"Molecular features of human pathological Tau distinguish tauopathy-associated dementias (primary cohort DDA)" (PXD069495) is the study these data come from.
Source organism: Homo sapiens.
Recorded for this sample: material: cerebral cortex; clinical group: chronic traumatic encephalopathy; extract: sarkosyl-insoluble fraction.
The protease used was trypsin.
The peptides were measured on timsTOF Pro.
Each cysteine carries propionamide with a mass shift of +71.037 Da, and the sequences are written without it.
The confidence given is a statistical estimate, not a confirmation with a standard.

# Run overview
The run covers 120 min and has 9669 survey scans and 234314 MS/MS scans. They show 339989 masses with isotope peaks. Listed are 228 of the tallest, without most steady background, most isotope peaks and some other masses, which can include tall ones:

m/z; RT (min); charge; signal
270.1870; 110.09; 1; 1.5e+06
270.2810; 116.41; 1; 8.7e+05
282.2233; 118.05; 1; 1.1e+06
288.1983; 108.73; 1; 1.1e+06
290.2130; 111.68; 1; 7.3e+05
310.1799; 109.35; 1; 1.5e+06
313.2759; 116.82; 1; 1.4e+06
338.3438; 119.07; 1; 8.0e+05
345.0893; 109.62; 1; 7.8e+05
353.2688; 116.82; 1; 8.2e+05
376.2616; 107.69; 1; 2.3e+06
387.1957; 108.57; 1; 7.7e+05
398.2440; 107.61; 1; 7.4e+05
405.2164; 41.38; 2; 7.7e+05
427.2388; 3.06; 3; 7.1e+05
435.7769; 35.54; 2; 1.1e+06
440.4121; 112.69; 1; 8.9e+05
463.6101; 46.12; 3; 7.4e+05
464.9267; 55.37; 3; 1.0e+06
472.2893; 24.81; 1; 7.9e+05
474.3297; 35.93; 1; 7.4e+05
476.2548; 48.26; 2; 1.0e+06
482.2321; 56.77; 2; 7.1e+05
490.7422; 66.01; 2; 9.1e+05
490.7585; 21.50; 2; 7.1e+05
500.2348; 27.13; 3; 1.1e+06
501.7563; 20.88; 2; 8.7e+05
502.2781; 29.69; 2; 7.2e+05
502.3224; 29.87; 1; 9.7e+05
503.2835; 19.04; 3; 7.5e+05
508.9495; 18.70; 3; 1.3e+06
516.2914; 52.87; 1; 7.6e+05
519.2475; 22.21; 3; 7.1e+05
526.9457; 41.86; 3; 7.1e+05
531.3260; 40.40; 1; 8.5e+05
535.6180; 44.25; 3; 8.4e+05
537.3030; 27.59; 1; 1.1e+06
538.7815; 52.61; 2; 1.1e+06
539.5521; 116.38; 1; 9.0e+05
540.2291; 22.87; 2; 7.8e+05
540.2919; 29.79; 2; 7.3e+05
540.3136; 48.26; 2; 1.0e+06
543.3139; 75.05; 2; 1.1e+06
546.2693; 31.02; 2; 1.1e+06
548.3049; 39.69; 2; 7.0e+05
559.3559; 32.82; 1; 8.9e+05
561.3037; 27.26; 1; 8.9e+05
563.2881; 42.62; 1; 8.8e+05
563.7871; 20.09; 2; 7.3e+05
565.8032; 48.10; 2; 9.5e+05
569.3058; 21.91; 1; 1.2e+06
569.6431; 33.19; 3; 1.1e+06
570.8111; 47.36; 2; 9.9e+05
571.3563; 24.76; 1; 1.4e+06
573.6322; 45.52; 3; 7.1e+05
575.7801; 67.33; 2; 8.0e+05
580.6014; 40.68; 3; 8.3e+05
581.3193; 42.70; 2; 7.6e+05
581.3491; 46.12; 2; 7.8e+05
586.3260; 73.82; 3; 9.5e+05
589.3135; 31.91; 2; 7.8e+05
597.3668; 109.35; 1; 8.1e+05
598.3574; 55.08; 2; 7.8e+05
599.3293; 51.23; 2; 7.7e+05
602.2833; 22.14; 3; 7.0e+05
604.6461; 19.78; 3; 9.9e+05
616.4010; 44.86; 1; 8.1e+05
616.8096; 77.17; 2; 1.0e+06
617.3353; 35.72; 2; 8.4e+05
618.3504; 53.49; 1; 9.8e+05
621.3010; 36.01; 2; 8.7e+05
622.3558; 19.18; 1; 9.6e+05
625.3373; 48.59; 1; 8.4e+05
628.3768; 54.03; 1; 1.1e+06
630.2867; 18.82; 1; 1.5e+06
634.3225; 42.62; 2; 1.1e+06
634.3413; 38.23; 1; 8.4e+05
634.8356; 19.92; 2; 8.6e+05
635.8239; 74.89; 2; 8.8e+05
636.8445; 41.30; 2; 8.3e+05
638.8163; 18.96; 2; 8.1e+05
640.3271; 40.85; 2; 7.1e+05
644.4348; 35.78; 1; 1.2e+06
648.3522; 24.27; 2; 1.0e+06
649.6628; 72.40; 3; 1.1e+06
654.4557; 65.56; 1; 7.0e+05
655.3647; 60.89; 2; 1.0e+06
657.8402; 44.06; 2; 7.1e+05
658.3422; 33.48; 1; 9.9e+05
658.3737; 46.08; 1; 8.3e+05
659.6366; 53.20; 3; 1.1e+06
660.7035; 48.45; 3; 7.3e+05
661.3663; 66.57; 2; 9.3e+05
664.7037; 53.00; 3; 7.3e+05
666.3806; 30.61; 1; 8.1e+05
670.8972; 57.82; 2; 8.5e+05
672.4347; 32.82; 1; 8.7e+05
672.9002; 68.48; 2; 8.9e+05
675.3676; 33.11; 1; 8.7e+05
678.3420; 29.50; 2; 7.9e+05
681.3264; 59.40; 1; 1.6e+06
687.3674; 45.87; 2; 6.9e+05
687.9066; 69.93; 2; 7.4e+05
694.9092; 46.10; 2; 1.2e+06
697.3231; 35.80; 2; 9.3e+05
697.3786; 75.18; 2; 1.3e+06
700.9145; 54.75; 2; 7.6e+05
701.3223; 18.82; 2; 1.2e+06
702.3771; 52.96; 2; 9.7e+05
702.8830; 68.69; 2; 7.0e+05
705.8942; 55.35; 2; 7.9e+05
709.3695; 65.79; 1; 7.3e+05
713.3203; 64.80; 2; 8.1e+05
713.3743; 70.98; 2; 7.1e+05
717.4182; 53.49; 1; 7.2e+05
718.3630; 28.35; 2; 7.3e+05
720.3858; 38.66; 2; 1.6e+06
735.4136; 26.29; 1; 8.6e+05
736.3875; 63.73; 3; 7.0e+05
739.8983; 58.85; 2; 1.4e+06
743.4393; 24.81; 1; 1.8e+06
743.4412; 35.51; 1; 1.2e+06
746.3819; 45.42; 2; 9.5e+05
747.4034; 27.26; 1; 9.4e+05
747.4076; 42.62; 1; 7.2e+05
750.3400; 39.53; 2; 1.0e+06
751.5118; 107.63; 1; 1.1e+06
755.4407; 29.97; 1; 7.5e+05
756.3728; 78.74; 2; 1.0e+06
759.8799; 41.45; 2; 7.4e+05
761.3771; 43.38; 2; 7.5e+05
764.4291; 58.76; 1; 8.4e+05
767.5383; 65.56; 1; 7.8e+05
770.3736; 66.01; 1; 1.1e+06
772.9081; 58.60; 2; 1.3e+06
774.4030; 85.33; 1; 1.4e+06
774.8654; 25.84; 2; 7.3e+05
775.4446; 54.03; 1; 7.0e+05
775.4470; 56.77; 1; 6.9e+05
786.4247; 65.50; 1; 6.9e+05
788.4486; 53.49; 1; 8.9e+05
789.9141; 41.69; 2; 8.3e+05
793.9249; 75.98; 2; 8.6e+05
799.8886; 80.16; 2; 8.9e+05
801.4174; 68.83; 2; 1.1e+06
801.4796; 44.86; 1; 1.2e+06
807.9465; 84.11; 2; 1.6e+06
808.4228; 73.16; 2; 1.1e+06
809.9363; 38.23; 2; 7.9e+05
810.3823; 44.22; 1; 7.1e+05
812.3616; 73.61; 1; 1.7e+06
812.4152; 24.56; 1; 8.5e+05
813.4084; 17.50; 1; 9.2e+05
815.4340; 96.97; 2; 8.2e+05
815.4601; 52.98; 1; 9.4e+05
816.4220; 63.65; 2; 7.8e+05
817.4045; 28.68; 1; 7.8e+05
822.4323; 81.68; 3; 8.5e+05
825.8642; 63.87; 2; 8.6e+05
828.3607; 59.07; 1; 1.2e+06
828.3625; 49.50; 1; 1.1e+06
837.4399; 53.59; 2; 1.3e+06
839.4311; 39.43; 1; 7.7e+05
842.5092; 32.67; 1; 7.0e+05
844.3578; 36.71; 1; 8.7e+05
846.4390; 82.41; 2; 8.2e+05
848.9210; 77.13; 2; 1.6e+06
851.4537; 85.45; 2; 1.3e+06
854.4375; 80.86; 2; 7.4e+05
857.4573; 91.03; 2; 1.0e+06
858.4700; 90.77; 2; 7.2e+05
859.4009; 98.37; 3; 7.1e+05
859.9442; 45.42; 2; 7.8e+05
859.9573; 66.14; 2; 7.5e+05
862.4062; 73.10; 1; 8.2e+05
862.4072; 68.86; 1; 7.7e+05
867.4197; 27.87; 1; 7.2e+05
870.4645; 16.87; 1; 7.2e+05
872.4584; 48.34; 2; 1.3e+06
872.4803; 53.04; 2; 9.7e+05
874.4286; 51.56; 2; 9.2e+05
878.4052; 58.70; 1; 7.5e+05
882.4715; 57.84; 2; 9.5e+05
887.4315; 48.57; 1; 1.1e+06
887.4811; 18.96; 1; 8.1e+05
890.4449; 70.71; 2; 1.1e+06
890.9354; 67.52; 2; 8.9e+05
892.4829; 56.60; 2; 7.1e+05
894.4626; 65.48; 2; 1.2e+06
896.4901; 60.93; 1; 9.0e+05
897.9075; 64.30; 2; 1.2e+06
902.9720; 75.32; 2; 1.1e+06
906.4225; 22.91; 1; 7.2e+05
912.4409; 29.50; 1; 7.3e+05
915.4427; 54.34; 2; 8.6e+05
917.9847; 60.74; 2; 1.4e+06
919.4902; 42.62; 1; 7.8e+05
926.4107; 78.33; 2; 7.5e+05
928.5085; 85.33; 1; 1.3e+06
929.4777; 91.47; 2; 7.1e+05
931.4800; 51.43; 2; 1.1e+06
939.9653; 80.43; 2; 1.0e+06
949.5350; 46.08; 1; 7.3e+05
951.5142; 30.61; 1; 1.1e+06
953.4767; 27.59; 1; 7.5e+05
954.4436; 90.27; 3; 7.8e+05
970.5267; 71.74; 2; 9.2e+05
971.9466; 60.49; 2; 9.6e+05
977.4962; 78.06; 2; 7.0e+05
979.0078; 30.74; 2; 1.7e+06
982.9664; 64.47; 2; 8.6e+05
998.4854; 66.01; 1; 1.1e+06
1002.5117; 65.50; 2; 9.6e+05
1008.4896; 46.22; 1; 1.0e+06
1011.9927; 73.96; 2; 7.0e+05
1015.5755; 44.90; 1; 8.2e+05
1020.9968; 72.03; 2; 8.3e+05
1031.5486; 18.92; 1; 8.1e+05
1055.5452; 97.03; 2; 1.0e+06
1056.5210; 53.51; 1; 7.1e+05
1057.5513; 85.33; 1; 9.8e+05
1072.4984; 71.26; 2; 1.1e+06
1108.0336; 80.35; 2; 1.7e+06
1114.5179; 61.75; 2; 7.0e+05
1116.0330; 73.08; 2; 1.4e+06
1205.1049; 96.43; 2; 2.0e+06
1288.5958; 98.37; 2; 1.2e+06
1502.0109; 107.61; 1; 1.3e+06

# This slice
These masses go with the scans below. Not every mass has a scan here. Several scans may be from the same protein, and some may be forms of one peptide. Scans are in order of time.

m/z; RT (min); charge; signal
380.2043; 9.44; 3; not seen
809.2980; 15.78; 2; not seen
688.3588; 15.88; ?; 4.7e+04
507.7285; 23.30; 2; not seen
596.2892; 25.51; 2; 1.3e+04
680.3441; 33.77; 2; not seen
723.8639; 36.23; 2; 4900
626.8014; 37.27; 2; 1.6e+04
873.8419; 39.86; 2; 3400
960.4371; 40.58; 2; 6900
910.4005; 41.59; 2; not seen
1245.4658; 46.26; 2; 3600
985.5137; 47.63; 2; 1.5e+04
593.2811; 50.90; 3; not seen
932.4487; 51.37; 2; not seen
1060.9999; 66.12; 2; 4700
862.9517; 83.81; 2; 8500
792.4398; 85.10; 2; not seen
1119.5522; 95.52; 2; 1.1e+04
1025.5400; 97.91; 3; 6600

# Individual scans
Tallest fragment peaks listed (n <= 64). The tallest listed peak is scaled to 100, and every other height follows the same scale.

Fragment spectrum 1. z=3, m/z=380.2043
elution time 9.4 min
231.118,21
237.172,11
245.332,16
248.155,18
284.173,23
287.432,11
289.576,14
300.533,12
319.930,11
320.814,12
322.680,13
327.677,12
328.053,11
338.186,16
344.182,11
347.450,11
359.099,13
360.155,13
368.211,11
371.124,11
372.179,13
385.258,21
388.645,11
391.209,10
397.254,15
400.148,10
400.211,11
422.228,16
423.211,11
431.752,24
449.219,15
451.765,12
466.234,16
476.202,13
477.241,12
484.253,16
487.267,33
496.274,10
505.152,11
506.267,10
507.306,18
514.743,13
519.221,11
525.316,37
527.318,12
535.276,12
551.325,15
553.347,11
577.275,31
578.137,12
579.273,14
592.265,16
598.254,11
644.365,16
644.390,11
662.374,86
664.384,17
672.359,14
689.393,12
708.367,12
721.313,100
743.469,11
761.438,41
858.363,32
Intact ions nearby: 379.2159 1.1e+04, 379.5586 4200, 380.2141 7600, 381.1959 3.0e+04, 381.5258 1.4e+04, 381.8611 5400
Potential peptides: {"FETVHQIHK": "99%"}
Interpreted peaks:
231.118,21 "?"
237.172,11 "?"
245.332,16 "?"
248.155,18 "?"
284.173,23 "y2+"
287.432,11 "?"
289.576,14 "?"
300.533,12 "?"
319.930,11 "?"
320.814,12 "?"
322.680,13 "?"
327.677,12 "?"
328.053,11 "?"
338.186,16 "int TVH"
344.182,11 "?"
347.450,11 "?"
359.099,13 "?"
360.155,13 "b3-H2O+"
368.211,11 "?"
371.124,11 "?"
372.179,13 "?"
385.258,21 "?"
388.645,11 "?"
391.209,10 "?"
397.254,15 "y3+"
400.148,10 "?"
400.211,11 "?"
422.228,16 "?"
423.211,11 "?"
431.752,24 "y7++"
449.219,15 "?"
451.765,12 "?"
466.234,16 "?"
476.202,13 "?"
477.241,12 "b4+"
484.253,16 "?"
487.267,33 "y8-H2O++"
496.274,10 "y8++"
505.152,11 "?"
506.267,10 "?"
507.306,18 "y4-H2O+"
514.743,13 "?"
519.221,11 "?"
525.316,37 "y4+"
527.318,12 "?"
535.276,12 "?"
551.325,15 "?"
553.347,11 "?"
577.275,31 "?"
578.137,12 "?"
579.273,14 "?"
592.265,16 "?"
598.254,11 "?"
644.365,16 "?"
644.390,11 "?"
662.374,86 "y5+"
664.384,17 "?"
672.359,14 "?"
689.393,12 "?"
708.367,12 "?"
721.313,100 "?"
743.469,11 "?"
761.438,41 "y6+"
858.363,32 "?"

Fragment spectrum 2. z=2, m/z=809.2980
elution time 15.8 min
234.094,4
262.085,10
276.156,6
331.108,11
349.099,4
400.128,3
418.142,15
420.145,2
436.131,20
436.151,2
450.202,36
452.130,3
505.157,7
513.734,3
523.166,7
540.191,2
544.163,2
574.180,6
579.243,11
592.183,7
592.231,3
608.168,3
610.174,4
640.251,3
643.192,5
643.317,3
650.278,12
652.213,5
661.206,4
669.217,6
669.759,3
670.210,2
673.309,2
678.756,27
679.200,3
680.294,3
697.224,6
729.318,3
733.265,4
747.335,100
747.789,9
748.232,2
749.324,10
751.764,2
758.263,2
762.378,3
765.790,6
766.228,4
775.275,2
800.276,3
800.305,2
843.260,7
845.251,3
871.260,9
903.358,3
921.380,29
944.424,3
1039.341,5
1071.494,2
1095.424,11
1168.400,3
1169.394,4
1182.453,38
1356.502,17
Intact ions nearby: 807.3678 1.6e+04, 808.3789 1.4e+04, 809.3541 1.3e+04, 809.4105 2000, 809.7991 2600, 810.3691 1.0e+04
Potential peptides: {"SCCSCCPAECEK": "99%"}
Interpreted peaks:
234.094,4 "a2+"
262.085,10 "b2+"
276.156,6 "y2+"
331.108,11 "?"
349.099,4 "int CC"
400.128,3 "?"
418.142,15 "?"
420.145,2 "?"
436.131,20 "b3+"
436.151,2 "?"
450.202,36 "y3+"
452.130,3 "?"
505.157,7 "b4-H2O+"
513.734,3 "?"
523.166,7 "b4+"
540.191,2 "?"
544.163,2 "?"
574.180,6 "?"
579.243,11 "y4+"
592.183,7 "?"
592.231,3 "?"
608.168,3 "?"
610.174,4 "int CCSC"
640.251,3 "?"
643.192,5 "?"
643.317,3 "?"
650.278,12 "y5+"
652.213,5 "?"
661.206,4 "?"
669.217,6 "?"
669.759,3 "y10-H2O++"
670.210,2 "?"
673.309,2 "?"
678.756,27 "y10++"
679.200,3 "b5-H2O+"
680.294,3 "?"
697.224,6 "?"
729.318,3 "y6-H2O+"
733.265,4 "?"
747.335,100 "y6+"
747.789,9 "?"
748.232,2 "?"
749.324,10 "?"
751.764,2 "?"
758.263,2 "?"
762.378,3 "?"
765.790,6 "?"
766.228,4 "?"
775.275,2 "?"
800.276,3 "?"
800.305,2 "?"
843.260,7 "a6+"
845.251,3 "?"
871.260,9 "b6+"
903.358,3 "y7-H2O+"
921.380,29 "y7+"
944.424,3 "?"
1039.341,5 "b8+"
1071.494,2 "?"
1095.424,11 "y8+"
1168.400,3 "b9+"
1169.394,4 "?"
1182.453,38 "y9+"
1356.502,17 "y10+"

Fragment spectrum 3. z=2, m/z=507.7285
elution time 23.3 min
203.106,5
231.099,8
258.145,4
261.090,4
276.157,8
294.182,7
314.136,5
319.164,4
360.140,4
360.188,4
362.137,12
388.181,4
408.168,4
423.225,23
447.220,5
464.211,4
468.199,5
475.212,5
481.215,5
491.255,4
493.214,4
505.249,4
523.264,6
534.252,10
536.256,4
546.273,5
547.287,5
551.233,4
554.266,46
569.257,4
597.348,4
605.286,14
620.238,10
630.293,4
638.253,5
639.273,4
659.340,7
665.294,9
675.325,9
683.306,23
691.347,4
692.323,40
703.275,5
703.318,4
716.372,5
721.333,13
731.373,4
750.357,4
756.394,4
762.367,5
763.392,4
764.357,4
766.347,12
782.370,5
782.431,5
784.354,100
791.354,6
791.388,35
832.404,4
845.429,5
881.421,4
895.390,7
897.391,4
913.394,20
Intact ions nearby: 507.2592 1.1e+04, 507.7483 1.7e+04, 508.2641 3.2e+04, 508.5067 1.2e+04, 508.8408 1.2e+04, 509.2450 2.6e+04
Potential peptides: {"TETEMFEK": "99%"}
Interpreted peaks:
203.106,5 "a2+"
231.099,8 "b2+"
258.145,4 "y2-H2O+"
261.090,4 "int EM"
276.157,8 "y2+"
294.182,7 "?"
314.136,5 "b3-H2O+"
319.164,4 "?"
360.140,4 "int ETE"
360.188,4 "?"
362.137,12 "int TEM"
388.181,4 "?"
408.168,4 "?"
423.225,23 "y3+"
447.220,5 "?"
464.211,4 "?"
468.199,5 "?"
475.212,5 "?"
481.215,5 "?"
491.255,4 "?"
493.214,4 "?"
505.249,4 "?"
523.264,6 "?"
534.252,10 "?"
536.256,4 "y4-H2O+"
546.273,5 "?"
547.287,5 "?"
551.233,4 "?"
554.266,46 "y4+"
569.257,4 "?"
597.348,4 "?"
605.286,14 "?"
620.238,10 "?"
630.293,4 "?"
638.253,5 "?"
639.273,4 "?"
659.340,7 "?"
665.294,9 "y5-H2O+"
675.325,9 "?"
683.306,23 "y5+"
691.347,4 "?"
692.323,40 "?"
703.275,5 "?"
703.318,4 "?"
716.372,5 "?"
721.333,13 "?"
731.373,4 "?"
750.357,4 "?"
756.394,4 "?"
762.367,5 "?"
763.392,4 "?"
764.357,4 "?"
766.347,12 "y6-H2O+"
782.370,5 "?"
782.431,5 "?"
784.354,100 "y6+"
791.354,6 "?"
791.388,35 "?"
832.404,4 "?"
845.429,5 "?"
881.421,4 "?"
895.390,7 "y7-H2O+"
897.391,4 "?"
913.394,20 "y7+"

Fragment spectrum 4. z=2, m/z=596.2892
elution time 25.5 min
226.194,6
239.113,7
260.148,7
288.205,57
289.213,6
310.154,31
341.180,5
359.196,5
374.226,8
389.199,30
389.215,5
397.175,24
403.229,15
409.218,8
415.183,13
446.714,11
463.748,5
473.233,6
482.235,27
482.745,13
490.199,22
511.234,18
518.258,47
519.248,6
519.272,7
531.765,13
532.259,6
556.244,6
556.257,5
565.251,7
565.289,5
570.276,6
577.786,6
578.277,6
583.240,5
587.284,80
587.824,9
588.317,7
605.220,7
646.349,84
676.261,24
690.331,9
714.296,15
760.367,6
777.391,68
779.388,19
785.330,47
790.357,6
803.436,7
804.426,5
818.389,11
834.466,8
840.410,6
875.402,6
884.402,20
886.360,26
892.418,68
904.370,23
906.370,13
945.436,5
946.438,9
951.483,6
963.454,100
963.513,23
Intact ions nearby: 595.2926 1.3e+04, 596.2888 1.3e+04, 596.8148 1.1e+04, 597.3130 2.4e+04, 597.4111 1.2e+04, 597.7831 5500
Potential peptides: {"EVADMKDDLR": "99%"}
Interpreted peaks:
226.194,6 "?"
239.113,7 "?"
260.148,7 "?"
288.205,57 "y2+"
289.213,6 "?"
310.154,31 "?"
341.180,5 "?"
359.196,5 "?"
374.226,8 "?"
389.199,30 "y6++"
389.215,5 "?"
397.175,24 "b4-H2O+"
403.229,15 "y3+"
409.218,8 "?"
415.183,13 "b4+"
446.714,11 "y7++"
463.748,5 "?"
473.233,6 "?"
482.235,27 "y8++"
482.745,13 "?"
490.199,22 "int DMKD"
511.234,18 "?"
518.258,47 "y4+"
519.248,6 "?"
519.272,7 "?"
531.765,13 "y9++"
532.259,6 "?"
556.244,6 "?"
556.257,5 "?"
565.251,7 "?"
565.289,5 "?"
570.276,6 "?"
577.786,6 "?"
578.277,6 "?"
583.240,5 "?"
587.284,80 "parent-H2O++"
587.824,9 "?"
588.317,7 "?"
605.220,7 "?"
646.349,84 "y5+"
676.261,24 "?"
690.331,9 "?"
714.296,15 "?"
760.367,6 "y6-NH3+"
777.391,68 "y6+"
779.388,19 "?"
785.330,47 "?"
790.357,6 "?"
803.436,7 "?"
804.426,5 "?"
818.389,11 "?"
834.466,8 "?"
840.410,6 "?"
875.402,6 "?"
884.402,20 "?"
886.360,26 "b8-H2O+"
892.418,68 "y7+"
904.370,23 "b8+"
906.370,13 "?"
945.436,5 "y8-H2O+"
946.438,9 "y8-NH3+"
951.483,6 "?"
963.454,100 "y8+"
963.513,23 "?"

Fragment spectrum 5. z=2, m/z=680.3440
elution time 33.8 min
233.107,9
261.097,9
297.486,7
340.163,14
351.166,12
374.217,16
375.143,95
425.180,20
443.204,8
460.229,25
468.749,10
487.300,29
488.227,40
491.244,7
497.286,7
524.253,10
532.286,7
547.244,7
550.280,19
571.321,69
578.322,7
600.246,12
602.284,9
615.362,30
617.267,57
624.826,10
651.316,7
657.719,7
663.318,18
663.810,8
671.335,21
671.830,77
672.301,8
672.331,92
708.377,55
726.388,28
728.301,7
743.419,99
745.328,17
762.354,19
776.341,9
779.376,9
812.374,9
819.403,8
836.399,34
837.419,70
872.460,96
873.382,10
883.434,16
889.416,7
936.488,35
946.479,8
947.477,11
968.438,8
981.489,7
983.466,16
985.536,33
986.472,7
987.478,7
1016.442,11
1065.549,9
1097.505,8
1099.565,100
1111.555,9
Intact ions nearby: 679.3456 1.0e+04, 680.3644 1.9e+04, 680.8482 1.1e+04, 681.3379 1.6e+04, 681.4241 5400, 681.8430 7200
Potential peptides: unassigned
Several fragments fit a peptide of similar m/z: NFYVEHPEVAR (2+), giving b3+ 425.180, b4+ 524.253, y5+ 571.321, y6+ 708.377, y7+ 837.419, y8+ 936.488, b8+ 1016.442

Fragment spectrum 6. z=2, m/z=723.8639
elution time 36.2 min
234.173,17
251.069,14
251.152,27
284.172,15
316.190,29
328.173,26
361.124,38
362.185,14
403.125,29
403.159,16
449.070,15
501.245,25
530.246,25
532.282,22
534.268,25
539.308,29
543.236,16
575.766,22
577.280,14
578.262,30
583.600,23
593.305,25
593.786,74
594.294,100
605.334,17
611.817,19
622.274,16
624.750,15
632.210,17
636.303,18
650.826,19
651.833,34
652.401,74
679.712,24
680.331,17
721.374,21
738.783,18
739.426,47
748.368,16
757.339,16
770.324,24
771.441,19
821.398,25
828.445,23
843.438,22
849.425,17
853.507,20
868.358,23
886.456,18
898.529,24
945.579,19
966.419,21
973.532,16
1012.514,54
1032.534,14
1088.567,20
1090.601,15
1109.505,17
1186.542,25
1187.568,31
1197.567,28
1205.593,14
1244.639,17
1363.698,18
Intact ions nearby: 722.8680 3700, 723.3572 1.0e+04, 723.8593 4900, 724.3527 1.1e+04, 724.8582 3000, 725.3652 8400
Potential peptides: {"FICDASSLHQVR": "90%"}
Interpreted peaks:
234.173,17 "?"
251.069,14 "?"
251.152,27 "?"
284.172,15 "?"
316.190,29 "?"
328.173,26 "?"
361.124,38 "?"
362.185,14 "?"
403.125,29 "?"
403.159,16 "?"
449.070,15 "?"
501.245,25 "?"
530.246,25 "?"
532.282,22 "?"
534.268,25 "?"
539.308,29 "y4+"
543.236,16 "?"
575.766,22 "?"
577.280,14 "?"
578.262,30 "b10-H2O++"
583.600,23 "?"
593.305,25 "?"
593.786,74 "y10++"
594.294,100 "?"
605.334,17 "?"
611.817,19 "?"
622.274,16 "?"
624.750,15 "?"
632.210,17 "?"
636.303,18 "?"
650.826,19 "?"
651.833,34 "?"
652.401,74 "y5+"
679.712,24 "?"
680.331,17 "?"
721.374,21 "?"
738.783,18 "?"
739.426,47 "y6+"
748.368,16 "?"
757.339,16 "?"
770.324,24 "?"
771.441,19 "?"
821.398,25 "?"
828.445,23 "?"
843.438,22 "?"
849.425,17 "?"
853.507,20 "?"
868.358,23 "?"
886.456,18 "?"
898.529,24 "?"
945.579,19 "?"
966.419,21 "?"
973.532,16 "?"
1012.514,54 "y9+"
1032.534,14 "?"
1088.567,20 "?"
1090.601,15 "?"
1109.505,17 "?"
1186.542,25 "y10+"
1187.568,31 "?"
1197.567,28 "?"
1205.593,14 "?"
1244.639,17 "?"
1363.698,18 "?"

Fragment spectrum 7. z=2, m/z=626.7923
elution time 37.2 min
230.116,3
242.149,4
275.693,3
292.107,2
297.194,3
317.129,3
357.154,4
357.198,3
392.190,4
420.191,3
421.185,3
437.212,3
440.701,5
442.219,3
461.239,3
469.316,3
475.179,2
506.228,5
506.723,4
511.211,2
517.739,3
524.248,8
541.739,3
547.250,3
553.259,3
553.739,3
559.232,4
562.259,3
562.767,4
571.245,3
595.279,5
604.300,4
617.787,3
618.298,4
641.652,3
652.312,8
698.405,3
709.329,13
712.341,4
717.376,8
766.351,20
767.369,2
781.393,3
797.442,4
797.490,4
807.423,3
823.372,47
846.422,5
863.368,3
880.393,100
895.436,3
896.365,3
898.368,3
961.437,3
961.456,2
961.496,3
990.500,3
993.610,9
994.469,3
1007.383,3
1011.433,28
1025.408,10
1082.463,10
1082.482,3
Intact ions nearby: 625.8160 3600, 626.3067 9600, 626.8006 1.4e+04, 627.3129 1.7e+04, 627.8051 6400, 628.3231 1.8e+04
Potential peptides: {"GLAMGGGGGASFDR": "99%"}
Interpreted peaks:
230.116,3 "?"
242.149,4 "b3+"
275.693,3 "?"
292.107,2 "?"
297.194,3 "?"
317.129,3 "int AMGG"
357.154,4 "?"
357.198,3 "?"
392.190,4 "?"
420.191,3 "y3-NH3+"
421.185,3 "?"
437.212,3 "y3+"
440.701,5 "y10++"
442.219,3 "?"
461.239,3 "?"
469.316,3 "?"
475.179,2 "?"
506.228,5 "y11++"
506.723,4 "?"
511.211,2 "?"
517.739,3 "?"
524.248,8 "y4+"
541.739,3 "y12++"
547.250,3 "?"
553.259,3 "?"
553.739,3 "?"
559.232,4 "?"
562.259,3 "?"
562.767,4 "?"
571.245,3 "?"
595.279,5 "y5+"
604.300,4 "?"
617.787,3 "parent-H2O++"
618.298,4 "?"
641.652,3 "?"
652.312,8 "y6+"
698.405,3 "?"
709.329,13 "y7+"
712.341,4 "?"
717.376,8 "?"
766.351,20 "y8+"
767.369,2 "?"
781.393,3 "?"
797.442,4 "?"
797.490,4 "?"
807.423,3 "?"
823.372,47 "y9+"
846.422,5 "?"
863.368,3 "y10-NH3+"
880.393,100 "y10+"
895.436,3 "?"
896.365,3 "?"
898.368,3 "?"
961.437,3 "?"
961.456,2 "?"
961.496,3 "?"
990.500,3 "?"
993.610,9 "?"
994.469,3 "?"
1007.383,3 "?"
1011.433,28 "y11+"
1025.408,10 "?"
1082.463,10 "y12+"
1082.482,3 "?"

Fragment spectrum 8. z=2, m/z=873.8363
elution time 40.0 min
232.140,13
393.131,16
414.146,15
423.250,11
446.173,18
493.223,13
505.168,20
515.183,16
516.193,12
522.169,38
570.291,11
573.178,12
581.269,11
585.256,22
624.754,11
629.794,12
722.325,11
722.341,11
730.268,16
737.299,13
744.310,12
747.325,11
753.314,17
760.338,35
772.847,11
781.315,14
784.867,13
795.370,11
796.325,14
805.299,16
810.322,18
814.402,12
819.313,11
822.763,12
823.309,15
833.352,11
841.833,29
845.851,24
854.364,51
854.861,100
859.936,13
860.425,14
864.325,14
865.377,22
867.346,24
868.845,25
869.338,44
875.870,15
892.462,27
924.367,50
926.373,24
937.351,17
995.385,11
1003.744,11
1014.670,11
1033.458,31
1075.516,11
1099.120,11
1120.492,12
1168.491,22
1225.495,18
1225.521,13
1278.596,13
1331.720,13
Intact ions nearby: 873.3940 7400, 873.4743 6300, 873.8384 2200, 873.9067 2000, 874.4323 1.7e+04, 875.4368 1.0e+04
Potential peptides: {"MGGM(+15.99)EGPFGGGMENM(+15.99)GR": "65%", "M(+15.99)GGMEGPFGGGMENM(+15.99)GR": "25%"}
Interpreted peaks (best match):
232.140,13 "y2+"
393.131,16 "b4+"
414.146,15 "?"
423.250,11 "?"
446.173,18 "?"
493.223,13 "y4+"
505.168,20 "?"
515.183,16 "?"
516.193,12 "?"
522.169,38 "b5+"
570.291,11 "?"
573.178,12 "?"
581.269,11 "?"
585.256,22 "?"
624.754,11 "?"
629.794,12 "?"
722.325,11 "?"
722.341,11 "?"
730.268,16 "?"
737.299,13 "?"
744.310,12 "?"
747.325,11 "?"
753.314,17 "y6+"
760.338,35 "?"
772.847,11 "?"
781.315,14 "?"
784.867,13 "?"
795.370,11 "?"
796.325,14 "?"
805.299,16 "b8-H2O+"
810.322,18 "y7+"
814.402,12 "?"
819.313,11 "?"
822.763,12 "?"
823.309,15 "b8+"
833.352,11 "?"
841.833,29 "?"
845.851,24 "?"
854.364,51 "?"
854.861,100 "?"
859.936,13 "?"
860.425,14 "?"
864.325,14 "?"
865.377,22 "?"
867.346,24 "y8+"
868.845,25 "?"
869.338,44 "?"
875.870,15 "?"
892.462,27 "?"
924.367,50 "y9+"
926.373,24 "?"
937.351,17 "b10+"
995.385,11 "?"
1003.744,11 "?"
1014.670,11 "?"
1033.458,31 "?"
1075.516,11 "?"
1099.120,11 "?"
1120.492,12 "?"
1168.491,22 "y11+"
1225.495,18 "?"
1225.521,13 "y12+"
1278.596,13 "?"
1331.720,13 "?"

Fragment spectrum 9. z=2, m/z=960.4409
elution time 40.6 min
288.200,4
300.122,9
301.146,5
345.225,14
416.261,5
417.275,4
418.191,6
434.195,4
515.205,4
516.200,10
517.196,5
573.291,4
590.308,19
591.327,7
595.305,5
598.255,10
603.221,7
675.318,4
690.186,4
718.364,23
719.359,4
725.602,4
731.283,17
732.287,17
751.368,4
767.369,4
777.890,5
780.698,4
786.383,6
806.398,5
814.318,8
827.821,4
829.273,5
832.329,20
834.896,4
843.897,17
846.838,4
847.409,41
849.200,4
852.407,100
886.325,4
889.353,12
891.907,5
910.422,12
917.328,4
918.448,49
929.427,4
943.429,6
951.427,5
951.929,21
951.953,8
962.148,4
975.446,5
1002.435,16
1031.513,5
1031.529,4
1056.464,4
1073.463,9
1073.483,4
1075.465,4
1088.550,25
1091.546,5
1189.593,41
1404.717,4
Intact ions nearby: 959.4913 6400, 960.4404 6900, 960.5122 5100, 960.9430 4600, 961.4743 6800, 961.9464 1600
Potential peptides: {"TDPSDSQTGLAEQCAGIR": "99%"}
Interpreted peaks:
288.200,4 "y2+"
300.122,9 "?"
301.146,5 "?"
345.225,14 "y3+"
416.261,5 "y4+"
417.275,4 "?"
418.191,6 "?"
434.195,4 "?"
515.205,4 "int PSDSQ"
516.200,10 "b5+"
517.196,5 "?"
573.291,4 "y5-NH3+"
590.308,19 "y5+"
591.327,7 "?"
595.305,5 "y11++"
598.255,10 "?"
603.221,7 "b6+"
675.318,4 "?"
690.186,4 "?"
718.364,23 "y6+"
719.359,4 "?"
725.602,4 "?"
731.283,17 "b7+"
732.287,17 "?"
751.368,4 "y14-H2O++"
767.369,4 "?"
777.890,5 "?"
780.698,4 "?"
786.383,6 "?"
806.398,5 "?"
814.318,8 "b8-H2O+"
827.821,4 "?"
829.273,5 "?"
832.329,20 "b8+"
834.896,4 "?"
843.897,17 "y16-NH3++"
846.838,4 "?"
847.409,41 "y7+"
849.200,4 "?"
852.407,100 "y16++"
886.325,4 "?"
889.353,12 "b9+"
891.907,5 "?"
910.422,12 "?"
917.328,4 "?"
918.448,49 "y8+"
929.427,4 "?"
943.429,6 "?"
951.427,5 "parent-H2O++"
951.929,21 "parent-NH3++"
951.953,8 "?"
962.148,4 "?"
975.446,5 "?"
1002.435,16 "b10+"
1031.513,5 "?"
1031.529,4 "y9+"
1056.464,4 "b11-NH3+"
1073.463,9 "?"
1073.483,4 "b11+"
1075.465,4 "?"
1088.550,25 "y10+"
1091.546,5 "?"
1189.593,41 "y11+"
1404.717,4 "?"

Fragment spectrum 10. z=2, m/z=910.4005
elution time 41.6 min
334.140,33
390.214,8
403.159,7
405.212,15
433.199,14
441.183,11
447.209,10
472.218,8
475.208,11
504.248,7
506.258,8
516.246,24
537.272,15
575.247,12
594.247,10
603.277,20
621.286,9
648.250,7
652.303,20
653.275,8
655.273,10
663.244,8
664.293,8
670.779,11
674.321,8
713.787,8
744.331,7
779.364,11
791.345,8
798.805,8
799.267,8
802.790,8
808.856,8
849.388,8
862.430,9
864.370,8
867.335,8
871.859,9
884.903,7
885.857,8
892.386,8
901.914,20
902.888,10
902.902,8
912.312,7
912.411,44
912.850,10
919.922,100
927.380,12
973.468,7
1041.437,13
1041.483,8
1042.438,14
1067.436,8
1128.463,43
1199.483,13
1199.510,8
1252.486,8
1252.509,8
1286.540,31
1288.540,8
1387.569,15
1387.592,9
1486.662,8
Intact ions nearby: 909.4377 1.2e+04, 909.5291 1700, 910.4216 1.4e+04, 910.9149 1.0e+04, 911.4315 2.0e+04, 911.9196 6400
Potential peptides: {"FGEVTSASNCTDFQSR": "99%"}
Interpreted peaks:
334.140,33 "b3+"
390.214,8 "y3+"
403.159,7 "?"
405.212,15 "?"
433.199,14 "?"
441.183,11 "?"
447.209,10 "?"
472.218,8 "?"
475.208,11 "?"
504.248,7 "?"
506.258,8 "?"
516.246,24 "b5-H2O+"
537.272,15 "y4+"
575.247,12 "?"
594.247,10 "?"
603.277,20 "b6-H2O+"
621.286,9 "b6+"
648.250,7 "?"
652.303,20 "y5+"
653.275,8 "?"
655.273,10 "?"
663.244,8 "?"
664.293,8 "?"
670.779,11 "?"
674.321,8 "b7-H2O+"
713.787,8 "?"
744.331,7 "?"
779.364,11 "b8+"
791.345,8 "?"
798.805,8 "?"
799.267,8 "?"
802.790,8 "?"
808.856,8 "?"
849.388,8 "?"
862.430,9 "?"
864.370,8 "?"
867.335,8 "?"
871.859,9 "?"
884.903,7 "?"
885.857,8 "?"
892.386,8 "?"
901.914,20 "?"
902.888,10 "?"
902.902,8 "?"
912.312,7 "?"
912.411,44 "?"
912.850,10 "?"
919.922,100 "?"
927.380,12 "?"
973.468,7 "?"
1041.437,13 "y8+"
1041.483,8 "?"
1042.438,14 "y8+ M+1"
1067.436,8 "b10+"
1128.463,43 "y9+"
1199.483,13 "?"
1199.510,8 "y10+"
1252.486,8 "?"
1252.509,8 "?"
1286.540,31 "y11+"
1288.540,8 "?"
1387.569,15 "?"
1387.592,9 "y12+"
1486.662,8 "y13+"

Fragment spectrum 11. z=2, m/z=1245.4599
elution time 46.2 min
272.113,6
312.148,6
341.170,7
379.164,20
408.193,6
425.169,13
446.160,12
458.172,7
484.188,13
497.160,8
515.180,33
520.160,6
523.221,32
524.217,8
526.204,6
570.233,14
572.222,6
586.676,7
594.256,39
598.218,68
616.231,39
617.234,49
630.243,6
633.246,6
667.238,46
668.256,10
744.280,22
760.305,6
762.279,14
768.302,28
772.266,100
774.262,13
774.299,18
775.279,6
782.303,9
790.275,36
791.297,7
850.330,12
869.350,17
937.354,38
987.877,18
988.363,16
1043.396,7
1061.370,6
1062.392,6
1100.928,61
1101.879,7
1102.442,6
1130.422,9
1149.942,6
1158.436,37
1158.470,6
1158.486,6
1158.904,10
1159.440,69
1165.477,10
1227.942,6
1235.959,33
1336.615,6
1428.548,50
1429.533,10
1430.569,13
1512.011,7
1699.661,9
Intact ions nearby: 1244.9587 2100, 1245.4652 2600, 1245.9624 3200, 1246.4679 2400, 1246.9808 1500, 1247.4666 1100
Potential peptides: {"(+43.01)-MDPETCPCPSGGSCTCADSCK": "85%"}
Interpreted peaks:
272.113,6 "?"
312.148,6 "?"
341.170,7 "?"
379.164,20 "?"
408.193,6 "y3+"
425.169,13 "?"
446.160,12 "?"
458.172,7 "?"
484.188,13 "?"
497.160,8 "?"
515.180,33 "?"
520.160,6 "?"
523.221,32 "y4+"
524.217,8 "?"
526.204,6 "?"
570.233,14 "int PCPSGG"
572.222,6 "?"
586.676,7 "?"
594.256,39 "y5+"
598.218,68 "?"
616.231,39 "?"
617.234,49 "b5+"
630.243,6 "?"
633.246,6 "?"
667.238,46 "?"
668.256,10 "?"
744.280,22 "?"
760.305,6 "?"
762.279,14 "?"
768.302,28 "y6+"
772.266,100 "?"
774.262,13 "?"
774.299,18 "?"
775.279,6 "?"
782.303,9 "?"
790.275,36 "?"
791.297,7 "?"
850.330,12 "y15++"
869.350,17 "y7+"
937.354,38 "y16++"
987.877,18 "y17++"
988.363,16 "?"
1043.396,7 "y8+"
1061.370,6 "?"
1062.392,6 "?"
1100.928,61 "y19++"
1101.879,7 "?"
1102.442,6 "?"
1130.422,9 "y9+"
1149.942,6 "y20-NH3++"
1158.436,37 "y20++"
1158.470,6 "?"
1158.486,6 "?"
1158.904,10 "?"
1159.440,69 "b9+"
1165.477,10 "?"
1227.942,6 "?"
1235.959,33 "?"
1336.615,6 "?"
1428.548,50 "y13+"
1429.533,10 "b13-H2O+"
1430.569,13 "?"
1512.011,7 "?"
1699.661,9 "y15+"

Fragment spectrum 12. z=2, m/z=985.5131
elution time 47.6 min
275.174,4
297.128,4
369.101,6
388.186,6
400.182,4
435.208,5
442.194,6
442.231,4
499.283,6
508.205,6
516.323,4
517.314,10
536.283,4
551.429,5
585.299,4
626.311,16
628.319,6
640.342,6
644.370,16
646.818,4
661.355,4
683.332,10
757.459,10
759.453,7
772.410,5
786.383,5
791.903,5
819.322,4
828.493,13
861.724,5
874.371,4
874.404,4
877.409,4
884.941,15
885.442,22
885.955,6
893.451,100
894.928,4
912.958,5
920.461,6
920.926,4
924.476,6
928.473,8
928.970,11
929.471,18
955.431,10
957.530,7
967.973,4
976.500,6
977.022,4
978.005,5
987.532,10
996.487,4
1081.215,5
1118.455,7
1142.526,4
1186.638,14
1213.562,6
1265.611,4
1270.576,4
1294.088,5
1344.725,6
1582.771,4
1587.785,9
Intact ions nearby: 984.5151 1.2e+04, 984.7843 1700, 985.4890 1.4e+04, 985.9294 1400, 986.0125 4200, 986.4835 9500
Potential peptides: {"IAPTDQGTQTEALQQLQK": "99%"}
Interpreted peaks:
275.174,4 "y2+"
297.128,4 "?"
369.101,6 "?"
388.186,6 "?"
400.182,4 "?"
435.208,5 "?"
442.194,6 "int PTDQ"
442.231,4 "int EALQ"
499.283,6 "y4-NH3+"
508.205,6 "?"
516.323,4 "y4+"
517.314,10 "?"
536.283,4 "?"
551.429,5 "?"
585.299,4 "?"
626.311,16 "b6+"
628.319,6 "?"
640.342,6 "?"
644.370,16 "y5+"
646.818,4 "?"
661.355,4 "?"
683.332,10 "b7+"
757.459,10 "y6+"
759.453,7 "?"
772.410,5 "?"
786.383,5 "?"
791.903,5 "?"
819.322,4 "?"
828.493,13 "y7+"
861.724,5 "?"
874.371,4 "?"
874.404,4 "?"
877.409,4 "?"
884.941,15 "y16-NH3++"
885.442,22 "y16-NH3++ M+1"
885.955,6 "?"
893.451,100 "y16++"
894.928,4 "?"
912.958,5 "?"
920.461,6 "y17-NH3++"
920.926,4 "?"
924.476,6 "?"
928.473,8 "?"
928.970,11 "y17++"
929.471,18 "y17++ M+1"
955.431,10 "?"
957.530,7 "y8+"
967.973,4 "?"
976.500,6 "parent-H2O++"
977.022,4 "?"
978.005,5 "?"
987.532,10 "?"
996.487,4 "?"
1081.215,5 "?"
1118.455,7 "?"
1142.526,4 "b11+"
1186.638,14 "y10+"
1213.562,6 "b12+"
1265.611,4 "?"
1270.576,4 "?"
1294.088,5 "?"
1344.725,6 "y12+"
1582.771,4 "b15+"
1587.785,9 "y14+"

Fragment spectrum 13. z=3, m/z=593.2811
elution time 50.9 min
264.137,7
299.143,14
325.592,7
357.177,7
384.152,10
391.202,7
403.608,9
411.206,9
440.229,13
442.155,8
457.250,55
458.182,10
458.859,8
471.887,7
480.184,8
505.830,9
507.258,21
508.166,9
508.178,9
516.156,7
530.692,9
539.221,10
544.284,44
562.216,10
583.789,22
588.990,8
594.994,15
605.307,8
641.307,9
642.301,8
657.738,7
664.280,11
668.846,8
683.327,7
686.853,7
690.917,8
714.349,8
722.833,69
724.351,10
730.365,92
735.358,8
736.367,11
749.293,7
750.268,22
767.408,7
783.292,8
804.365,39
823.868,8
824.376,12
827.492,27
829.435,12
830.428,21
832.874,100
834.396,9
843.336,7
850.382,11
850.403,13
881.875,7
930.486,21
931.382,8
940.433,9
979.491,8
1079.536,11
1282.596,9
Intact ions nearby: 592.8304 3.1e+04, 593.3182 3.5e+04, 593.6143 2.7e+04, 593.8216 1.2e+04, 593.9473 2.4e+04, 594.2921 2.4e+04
Potential peptides: {"IGYYDSTKDDLSWSK": "99%"}
Interpreted peaks:
264.137,7 "?"
299.143,14 "?"
325.592,7 "?"
357.177,7 "?"
384.152,10 "?"
391.202,7 "?"
403.608,9 "?"
411.206,9 "?"
440.229,13 "?"
442.155,8 "?"
457.250,55 "?"
458.182,10 "?"
458.859,8 "?"
471.887,7 "?"
480.184,8 "?"
505.830,9 "?"
507.258,21 "y4+"
508.166,9 "?"
508.178,9 "?"
516.156,7 "?"
530.692,9 "?"
539.221,10 "?"
544.284,44 "?"
562.216,10 "?"
583.789,22 "y10++"
588.990,8 "?"
594.994,15 "?"
605.307,8 "?"
641.307,9 "y11++"
642.301,8 "?"
657.738,7 "?"
664.280,11 "?"
668.846,8 "?"
683.327,7 "?"
686.853,7 "?"
690.917,8 "?"
714.349,8 "?"
722.833,69 "y12++"
724.351,10 "?"
730.365,92 "?"
735.358,8 "?"
736.367,11 "?"
749.293,7 "?"
750.268,22 "?"
767.408,7 "?"
783.292,8 "?"
804.365,39 "y13++"
823.868,8 "y14-H2O++"
824.376,12 "y14-H2O++ M+1"
827.492,27 "?"
829.435,12 "?"
830.428,21 "?"
832.874,100 "y14++"
834.396,9 "?"
843.336,7 "?"
850.382,11 "?"
850.403,13 "y7+"
881.875,7 "?"
930.486,21 "?"
931.382,8 "?"
940.433,9 "?"
979.491,8 "?"
1079.536,11 "y9+"
1282.596,9 "?"
Looks chimeric with: NQYDNDVTVWSPQGR (3+), giving y4+ 457.250, y5+ 544.284, y6+ 730.365, b6+ 750.268, y7+ 829.435

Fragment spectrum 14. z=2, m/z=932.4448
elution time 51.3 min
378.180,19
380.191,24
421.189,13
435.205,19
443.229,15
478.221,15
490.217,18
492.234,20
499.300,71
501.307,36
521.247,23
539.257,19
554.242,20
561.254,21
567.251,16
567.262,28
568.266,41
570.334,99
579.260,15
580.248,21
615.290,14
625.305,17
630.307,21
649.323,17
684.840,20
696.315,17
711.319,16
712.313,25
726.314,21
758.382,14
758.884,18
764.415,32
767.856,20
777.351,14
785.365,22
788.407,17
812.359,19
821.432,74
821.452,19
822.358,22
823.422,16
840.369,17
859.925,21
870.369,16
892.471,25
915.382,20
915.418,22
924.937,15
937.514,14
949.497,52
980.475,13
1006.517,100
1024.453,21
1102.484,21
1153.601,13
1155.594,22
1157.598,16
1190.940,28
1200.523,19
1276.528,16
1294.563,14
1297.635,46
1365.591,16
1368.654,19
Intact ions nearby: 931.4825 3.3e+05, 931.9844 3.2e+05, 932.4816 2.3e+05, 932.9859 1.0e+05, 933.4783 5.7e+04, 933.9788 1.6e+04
Potential peptides: {"FGGSFAGSFGGAGGHAPGVAR": "99%"}
Interpreted peaks:
378.180,19 "?"
380.191,24 "?"
421.189,13 "?"
435.205,19 "?"
443.229,15 "?"
478.221,15 "?"
490.217,18 "?"
492.234,20 "?"
499.300,71 "y5+"
501.307,36 "?"
521.247,23 "?"
539.257,19 "a6+"
554.242,20 "?"
561.254,21 "?"
567.251,16 "b6+"
567.262,28 "?"
568.266,41 "?"
570.334,99 "y6+"
579.260,15 "?"
580.248,21 "?"
615.290,14 "?"
625.305,17 "?"
630.307,21 "?"
649.323,17 "y15++"
684.840,20 "y16++"
696.315,17 "?"
711.319,16 "b8+"
712.313,25 "?"
726.314,21 "?"
758.382,14 "y17++"
758.884,18 "y17++ M+1"
764.415,32 "y8+"
767.856,20 "?"
777.351,14 "?"
785.365,22 "?"
788.407,17 "?"
812.359,19 "?"
821.432,74 "y9+"
821.452,19 "?"
822.358,22 "?"
823.422,16 "?"
840.369,17 "b9-H2O+"
859.925,21 "?"
870.369,16 "?"
892.471,25 "y10+"
915.382,20 "b10+"
915.418,22 "?"
924.937,15 "?"
937.514,14 "?"
949.497,52 "y11+"
980.475,13 "?"
1006.517,100 "y12+"
1024.453,21 "?"
1102.484,21 "?"
1153.601,13 "y13+"
1155.594,22 "?"
1157.598,16 "?"
1190.940,28 "?"
1200.523,19 "?"
1276.528,16 "b15-H2O+"
1294.563,14 "b15+"
1297.635,46 "y15+"
1365.591,16 "b16+"
1368.654,19 "y16+"

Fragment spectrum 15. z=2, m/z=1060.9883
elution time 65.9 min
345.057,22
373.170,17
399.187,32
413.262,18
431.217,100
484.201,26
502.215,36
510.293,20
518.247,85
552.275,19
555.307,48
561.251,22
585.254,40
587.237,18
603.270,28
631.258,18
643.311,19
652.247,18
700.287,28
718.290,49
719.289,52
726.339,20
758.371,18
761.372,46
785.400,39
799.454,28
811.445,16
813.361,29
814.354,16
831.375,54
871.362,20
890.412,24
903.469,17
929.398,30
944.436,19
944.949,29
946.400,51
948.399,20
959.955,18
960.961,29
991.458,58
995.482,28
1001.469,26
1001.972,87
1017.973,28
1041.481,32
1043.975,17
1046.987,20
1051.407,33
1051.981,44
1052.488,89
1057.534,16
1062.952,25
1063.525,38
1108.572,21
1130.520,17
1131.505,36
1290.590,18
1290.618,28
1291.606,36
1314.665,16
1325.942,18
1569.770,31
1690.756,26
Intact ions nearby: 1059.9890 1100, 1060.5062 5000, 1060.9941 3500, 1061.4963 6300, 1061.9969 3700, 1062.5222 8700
Potential peptides: {"DSLGETDIDIATEDKSPVDT": "99%"}
Interpreted peaks:
345.057,22 "?"
373.170,17 "b4+"
399.187,32 "int SPVD"
413.262,18 "?"
431.217,100 "y4+"
484.201,26 "b5-H2O+"
502.215,36 "b5+"
510.293,20 "?"
518.247,85 "y5+"
552.275,19 "?"
555.307,48 "?"
561.251,22 "?"
585.254,40 "b6-H2O+"
587.237,18 "?"
603.270,28 "b6+"
631.258,18 "?"
643.311,19 "?"
652.247,18 "?"
700.287,28 "b7-H2O+"
718.290,49 "b7+"
719.289,52 "?"
726.339,20 "?"
758.371,18 "?"
761.372,46 "y7+"
785.400,39 "?"
799.454,28 "?"
811.445,16 "?"
813.361,29 "b8-H2O+"
814.354,16 "?"
831.375,54 "b8+"
871.362,20 "?"
890.412,24 "y8+"
903.469,17 "?"
929.398,30 "?"
944.436,19 "?"
944.949,29 "?"
946.400,51 "b9+"
948.399,20 "?"
959.955,18 "y18++"
960.961,29 "?"
991.458,58 "y9+"
995.482,28 "?"
1001.469,26 "b19++"
1001.972,87 "?"
1017.973,28 "?"
1041.481,32 "b10-H2O+"
1043.975,17 "?"
1046.987,20 "?"
1051.407,33 "?"
1051.981,44 "parent-H2O++"
1052.488,89 "parent-NH3++"
1057.534,16 "?"
1062.952,25 "?"
1063.525,38 "?"
1108.572,21 "?"
1130.520,17 "b11+"
1131.505,36 "?"
1290.590,18 "?"
1290.618,28 "y12+"
1291.606,36 "?"
1314.665,16 "?"
1325.942,18 "?"
1569.770,31 "?"
1690.756,26 "b16+"

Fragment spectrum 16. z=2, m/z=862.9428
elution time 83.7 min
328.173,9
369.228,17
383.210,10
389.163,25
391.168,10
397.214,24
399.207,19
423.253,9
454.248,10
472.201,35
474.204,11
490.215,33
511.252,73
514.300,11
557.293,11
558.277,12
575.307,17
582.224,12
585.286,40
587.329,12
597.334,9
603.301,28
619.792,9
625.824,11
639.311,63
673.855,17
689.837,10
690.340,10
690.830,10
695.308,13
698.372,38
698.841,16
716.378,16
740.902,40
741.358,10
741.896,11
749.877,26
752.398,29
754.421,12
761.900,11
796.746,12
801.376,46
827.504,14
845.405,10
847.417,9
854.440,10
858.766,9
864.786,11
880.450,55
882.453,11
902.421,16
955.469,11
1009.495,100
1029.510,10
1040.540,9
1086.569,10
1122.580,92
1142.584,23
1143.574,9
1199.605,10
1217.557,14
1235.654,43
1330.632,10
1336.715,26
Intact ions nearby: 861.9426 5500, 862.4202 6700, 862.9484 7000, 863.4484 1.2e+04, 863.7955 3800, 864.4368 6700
Potential peptides: {"MAWTLIEQLQGGSYK": "99%"}
Interpreted peaks:
328.173,9 "?"
369.228,17 "?"
383.210,10 "?"
389.163,25 "b3+"
391.168,10 "?"
397.214,24 "y3+"
399.207,19 "?"
423.253,9 "?"
454.248,10 "?"
472.201,35 "b4-H2O+"
474.204,11 "?"
490.215,33 "b4+"
511.252,73 "y5+"
514.300,11 "int WTLI"
557.293,11 "?"
558.277,12 "?"
575.307,17 "?"
582.224,12 "?"
585.286,40 "b5-H2O+"
587.329,12 "?"
597.334,9 "?"
603.301,28 "b5+"
619.792,9 "?"
625.824,11 "?"
639.311,63 "y6+"
673.855,17 "?"
689.837,10 "?"
690.340,10 "?"
690.830,10 "?"
695.308,13 "?"
698.372,38 "b6-H2O+"
698.841,16 "?"
716.378,16 "b6+"
740.902,40 "?"
741.358,10 "?"
741.896,11 "?"
749.877,26 "?"
752.398,29 "y7+"
754.421,12 "?"
761.900,11 "y13++"
796.746,12 "?"
801.376,46 "?"
827.504,14 "?"
845.405,10 "?"
847.417,9 "?"
854.440,10 "parent-NH3++"
858.766,9 "?"
864.786,11 "?"
880.450,55 "y8+"
882.453,11 "?"
902.421,16 "?"
955.469,11 "b8-H2O+"
1009.495,100 "y9+"
1029.510,10 "?"
1040.540,9 "?"
1086.569,10 "b9+"
1122.580,92 "y10+"
1142.584,23 "?"
1143.574,9 "?"
1199.605,10 "?"
1217.557,14 "?"
1235.654,43 "y11+"
1330.632,10 "?"
1336.715,26 "y12+"

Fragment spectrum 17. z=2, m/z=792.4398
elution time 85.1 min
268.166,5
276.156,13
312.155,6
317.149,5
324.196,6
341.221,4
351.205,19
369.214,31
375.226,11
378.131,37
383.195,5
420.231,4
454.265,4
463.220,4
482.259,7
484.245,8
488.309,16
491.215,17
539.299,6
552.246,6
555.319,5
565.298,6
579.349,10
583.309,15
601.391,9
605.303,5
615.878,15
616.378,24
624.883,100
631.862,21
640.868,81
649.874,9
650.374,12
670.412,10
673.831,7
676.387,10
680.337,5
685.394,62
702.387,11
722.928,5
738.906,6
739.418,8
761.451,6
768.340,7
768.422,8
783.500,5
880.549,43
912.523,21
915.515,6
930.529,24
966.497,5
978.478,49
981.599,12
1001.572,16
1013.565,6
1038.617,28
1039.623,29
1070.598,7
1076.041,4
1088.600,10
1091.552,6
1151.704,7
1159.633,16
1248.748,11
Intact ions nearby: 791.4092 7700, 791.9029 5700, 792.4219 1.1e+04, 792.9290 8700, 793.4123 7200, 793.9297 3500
Potential peptides: no confident match

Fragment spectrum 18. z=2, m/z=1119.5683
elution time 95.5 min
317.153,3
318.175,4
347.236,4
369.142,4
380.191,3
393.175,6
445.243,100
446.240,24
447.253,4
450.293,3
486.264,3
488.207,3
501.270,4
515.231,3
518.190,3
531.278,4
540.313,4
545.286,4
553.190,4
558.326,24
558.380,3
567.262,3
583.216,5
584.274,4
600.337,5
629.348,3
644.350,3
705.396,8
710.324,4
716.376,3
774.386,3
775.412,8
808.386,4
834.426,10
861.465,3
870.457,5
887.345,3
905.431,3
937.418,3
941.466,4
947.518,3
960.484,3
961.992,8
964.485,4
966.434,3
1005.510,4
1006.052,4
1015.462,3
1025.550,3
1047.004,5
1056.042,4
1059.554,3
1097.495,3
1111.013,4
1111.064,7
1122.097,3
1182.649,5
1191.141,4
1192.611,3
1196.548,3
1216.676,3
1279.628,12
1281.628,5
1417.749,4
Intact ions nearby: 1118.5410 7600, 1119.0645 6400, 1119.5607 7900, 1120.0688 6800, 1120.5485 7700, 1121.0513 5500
Potential peptides: {"LDSLGLCSVSCALEFIPNSK": "99%"}
Interpreted peaks:
317.153,3 "?"
318.175,4 "?"
347.236,4 "?"
369.142,4 "?"
380.191,3 "?"
393.175,6 "?"
445.243,100 "y4+"
446.240,24 "?"
447.253,4 "?"
450.293,3 "?"
486.264,3 "b5+"
488.207,3 "?"
501.270,4 "?"
515.231,3 "?"
518.190,3 "?"
531.278,4 "?"
540.313,4 "y5-H2O+"
545.286,4 "?"
553.190,4 "?"
558.326,24 "y5+"
558.380,3 "?"
567.262,3 "?"
583.216,5 "?"
584.274,4 "?"
600.337,5 "?"
629.348,3 "?"
644.350,3 "?"
705.396,8 "y6+"
710.324,4 "?"
716.376,3 "?"
774.386,3 "?"
775.412,8 "?"
808.386,4 "?"
834.426,10 "y7+"
861.465,3 "?"
870.457,5 "?"
887.345,3 "?"
905.431,3 "y16++"
937.418,3 "?"
941.466,4 "b9-H2O+"
947.518,3 "y8+"
960.484,3 "?"
961.992,8 "y17++"
964.485,4 "?"
966.434,3 "?"
1005.510,4 "y18++"
1006.052,4 "?"
1015.462,3 "?"
1025.550,3 "?"
1047.004,5 "?"
1056.042,4 "?"
1059.554,3 "?"
1097.495,3 "?"
1111.013,4 "?"
1111.064,7 "parent-NH3++"
1122.097,3 "?"
1182.649,5 "?"
1191.141,4 "?"
1192.611,3 "y10+"
1196.548,3 "?"
1216.676,3 "?"
1279.628,12 "y11+"
1281.628,5 "?"
1417.749,4 "?"

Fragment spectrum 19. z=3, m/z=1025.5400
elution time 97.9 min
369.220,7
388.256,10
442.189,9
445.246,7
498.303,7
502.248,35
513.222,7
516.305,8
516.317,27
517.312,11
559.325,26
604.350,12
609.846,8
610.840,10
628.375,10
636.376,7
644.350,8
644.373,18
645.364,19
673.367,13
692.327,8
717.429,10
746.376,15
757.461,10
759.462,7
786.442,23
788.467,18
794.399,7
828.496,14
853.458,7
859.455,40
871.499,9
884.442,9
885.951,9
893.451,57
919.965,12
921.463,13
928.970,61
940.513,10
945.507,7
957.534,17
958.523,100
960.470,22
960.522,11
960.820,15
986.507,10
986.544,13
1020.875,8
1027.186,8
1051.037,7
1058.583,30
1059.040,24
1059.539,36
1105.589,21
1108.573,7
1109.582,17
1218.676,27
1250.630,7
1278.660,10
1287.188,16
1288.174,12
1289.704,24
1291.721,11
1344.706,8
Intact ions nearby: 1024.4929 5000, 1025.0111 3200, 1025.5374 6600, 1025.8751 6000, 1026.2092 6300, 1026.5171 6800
Relative to scan 12, the neutral mass is about 1104.59 Da heavier. Shared peaks include that scan's y4+, y5+, y6+, y7+, y8+, y12+, y16++ and y17++.
Potential peptides: {"TAELSPFIVFIAPTDQGTQTEALQQLQK": "99%"}
Interpreted peaks:
369.220,7 "?"
388.256,10 "y3+"
442.189,9 "int PTDQ"
445.246,7 "int LSPF"
498.303,7 "y4-H2O+"
502.248,35 "b5+"
513.222,7 "?"
516.305,8 "?"
516.317,27 "y4+"
517.312,11 "?"
559.325,26 "?"
604.350,12 "int PFIVF"
609.846,8 "?"
610.840,10 "?"
628.375,10 "?"
636.376,7 "?"
644.350,8 "y11++"
644.373,18 "y5+"
645.364,19 "?"
673.367,13 "?"
692.327,8 "?"
717.429,10 "int PFIVFI"
746.376,15 "b7+"
757.461,10 "y6+"
759.462,7 "?"
786.442,23 "?"
788.467,18 "?"
794.399,7 "y14++"
828.496,14 "y7+"
853.458,7 "?"
859.455,40 "b8+"
871.499,9 "?"
884.442,9 "y16-H2O++"
885.951,9 "?"
893.451,57 "y16++"
919.965,12 "y17-H2O++"
921.463,13 "?"
928.970,61 "y17++"
940.513,10 "b9-H2O+"
945.507,7 "?"
957.534,17 "y8+"
958.523,100 "b9+"
960.470,22 "?"
960.522,11 "?"
960.820,15 "?"
986.507,10 "?"
986.544,13 "?"
1020.875,8 "?"
1027.186,8 "?"
1051.037,7 "?"
1058.583,30 "y9+"
1059.040,24 "y19++"
1059.539,36 "y19++ M+1"
1105.589,21 "b10+"
1108.573,7 "y20++"
1109.582,17 "?"
1218.676,27 "b11+"
1250.630,7 "?"
1278.660,10 "y23-NH3++"
1287.188,16 "y23++"
1288.174,12 "?"
1289.704,24 "b12+"
1291.721,11 "?"
1344.706,8 "y12+"

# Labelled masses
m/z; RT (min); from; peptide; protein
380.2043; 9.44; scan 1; FETVHQIHK; MPP1
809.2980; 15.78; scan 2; SCCSCCPAECEK; MT3
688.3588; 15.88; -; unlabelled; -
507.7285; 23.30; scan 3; TETEMFEK; CFAP263
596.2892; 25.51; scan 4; EVADMKDDLR; CFAP263
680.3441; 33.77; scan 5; unlabelled; -
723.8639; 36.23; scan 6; FICDASSLHQVR; TACO1
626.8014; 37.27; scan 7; GLAMGGGGGASFDR; HNRNPM
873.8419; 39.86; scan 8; MGGM(+15.99)EGPFGGGMENM(+15.99)GR (site uncertain); HNRNPM
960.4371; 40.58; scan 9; TDPSDSQTGLAEQCAGIR; CDKN1B
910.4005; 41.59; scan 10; FGEVTSASNCTDFQSR; SARS2
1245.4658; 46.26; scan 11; (+43.01)-MDPETCPCPSGGSCTCADSCK; MT3
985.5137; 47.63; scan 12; IAPTDQGTQTEALQQLQK; MPP1
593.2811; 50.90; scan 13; IGYYDSTKDDLSWSK; GABBR1
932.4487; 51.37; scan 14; FGGSFAGSFGGAGGHAPGVAR; HNRNPM
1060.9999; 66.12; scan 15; DSLGETDIDIATEDKSPVDT; PDE4B
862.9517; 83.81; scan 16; MAWTLIEQLQGGSYK; GABBR1
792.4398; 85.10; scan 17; unlabelled; -
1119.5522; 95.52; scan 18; LDSLGLCSVSCALEFIPNSK; TACO1
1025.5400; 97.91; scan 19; TAELSPFIVFIAPTDQGTQTEALQQLQK; MPP1

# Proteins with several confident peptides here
- Scans 1, 12 and 19: 3 peptides of 55 kDa erythrocyte membrane protein (MPP1, Q00013). These scans cover residues 363-371 and 390-417 of its 466 residues.
- Scans 2 and 11: 2 peptides of Metallothionein-3 (MT3, P25713). These scans cover residues 1-21 and 33-44 of its 68 residues.
- Scans 3 and 4: 2 peptides of Cilia- and flagella-associated protein 263 (CFAP263, Q9H0I3). These scans cover residues 42-49 and 107-116 of its 377 residues.
- Scans 6 and 18: 2 peptides of Translational activator of cytochrome c oxidase 1 (TACO1, Q9BSH4). These scans cover residues 232-243 and 246-265 of its 297 residues.
- Scans 7, 8 and 14: 3 peptides of Heterogeneous nuclear ribonucleoprotein M (HNRNPM, P52272). These scans cover residues 346-362, 608-621 and 630-650 of its 730 residues.
- Scans 13 and 16: 2 peptides of Gamma-aminobutyric acid type B receptor subunit 1 (GABBR1, Q9UBS5). These scans cover residues 534-548 and 550-564 of its 961 residues.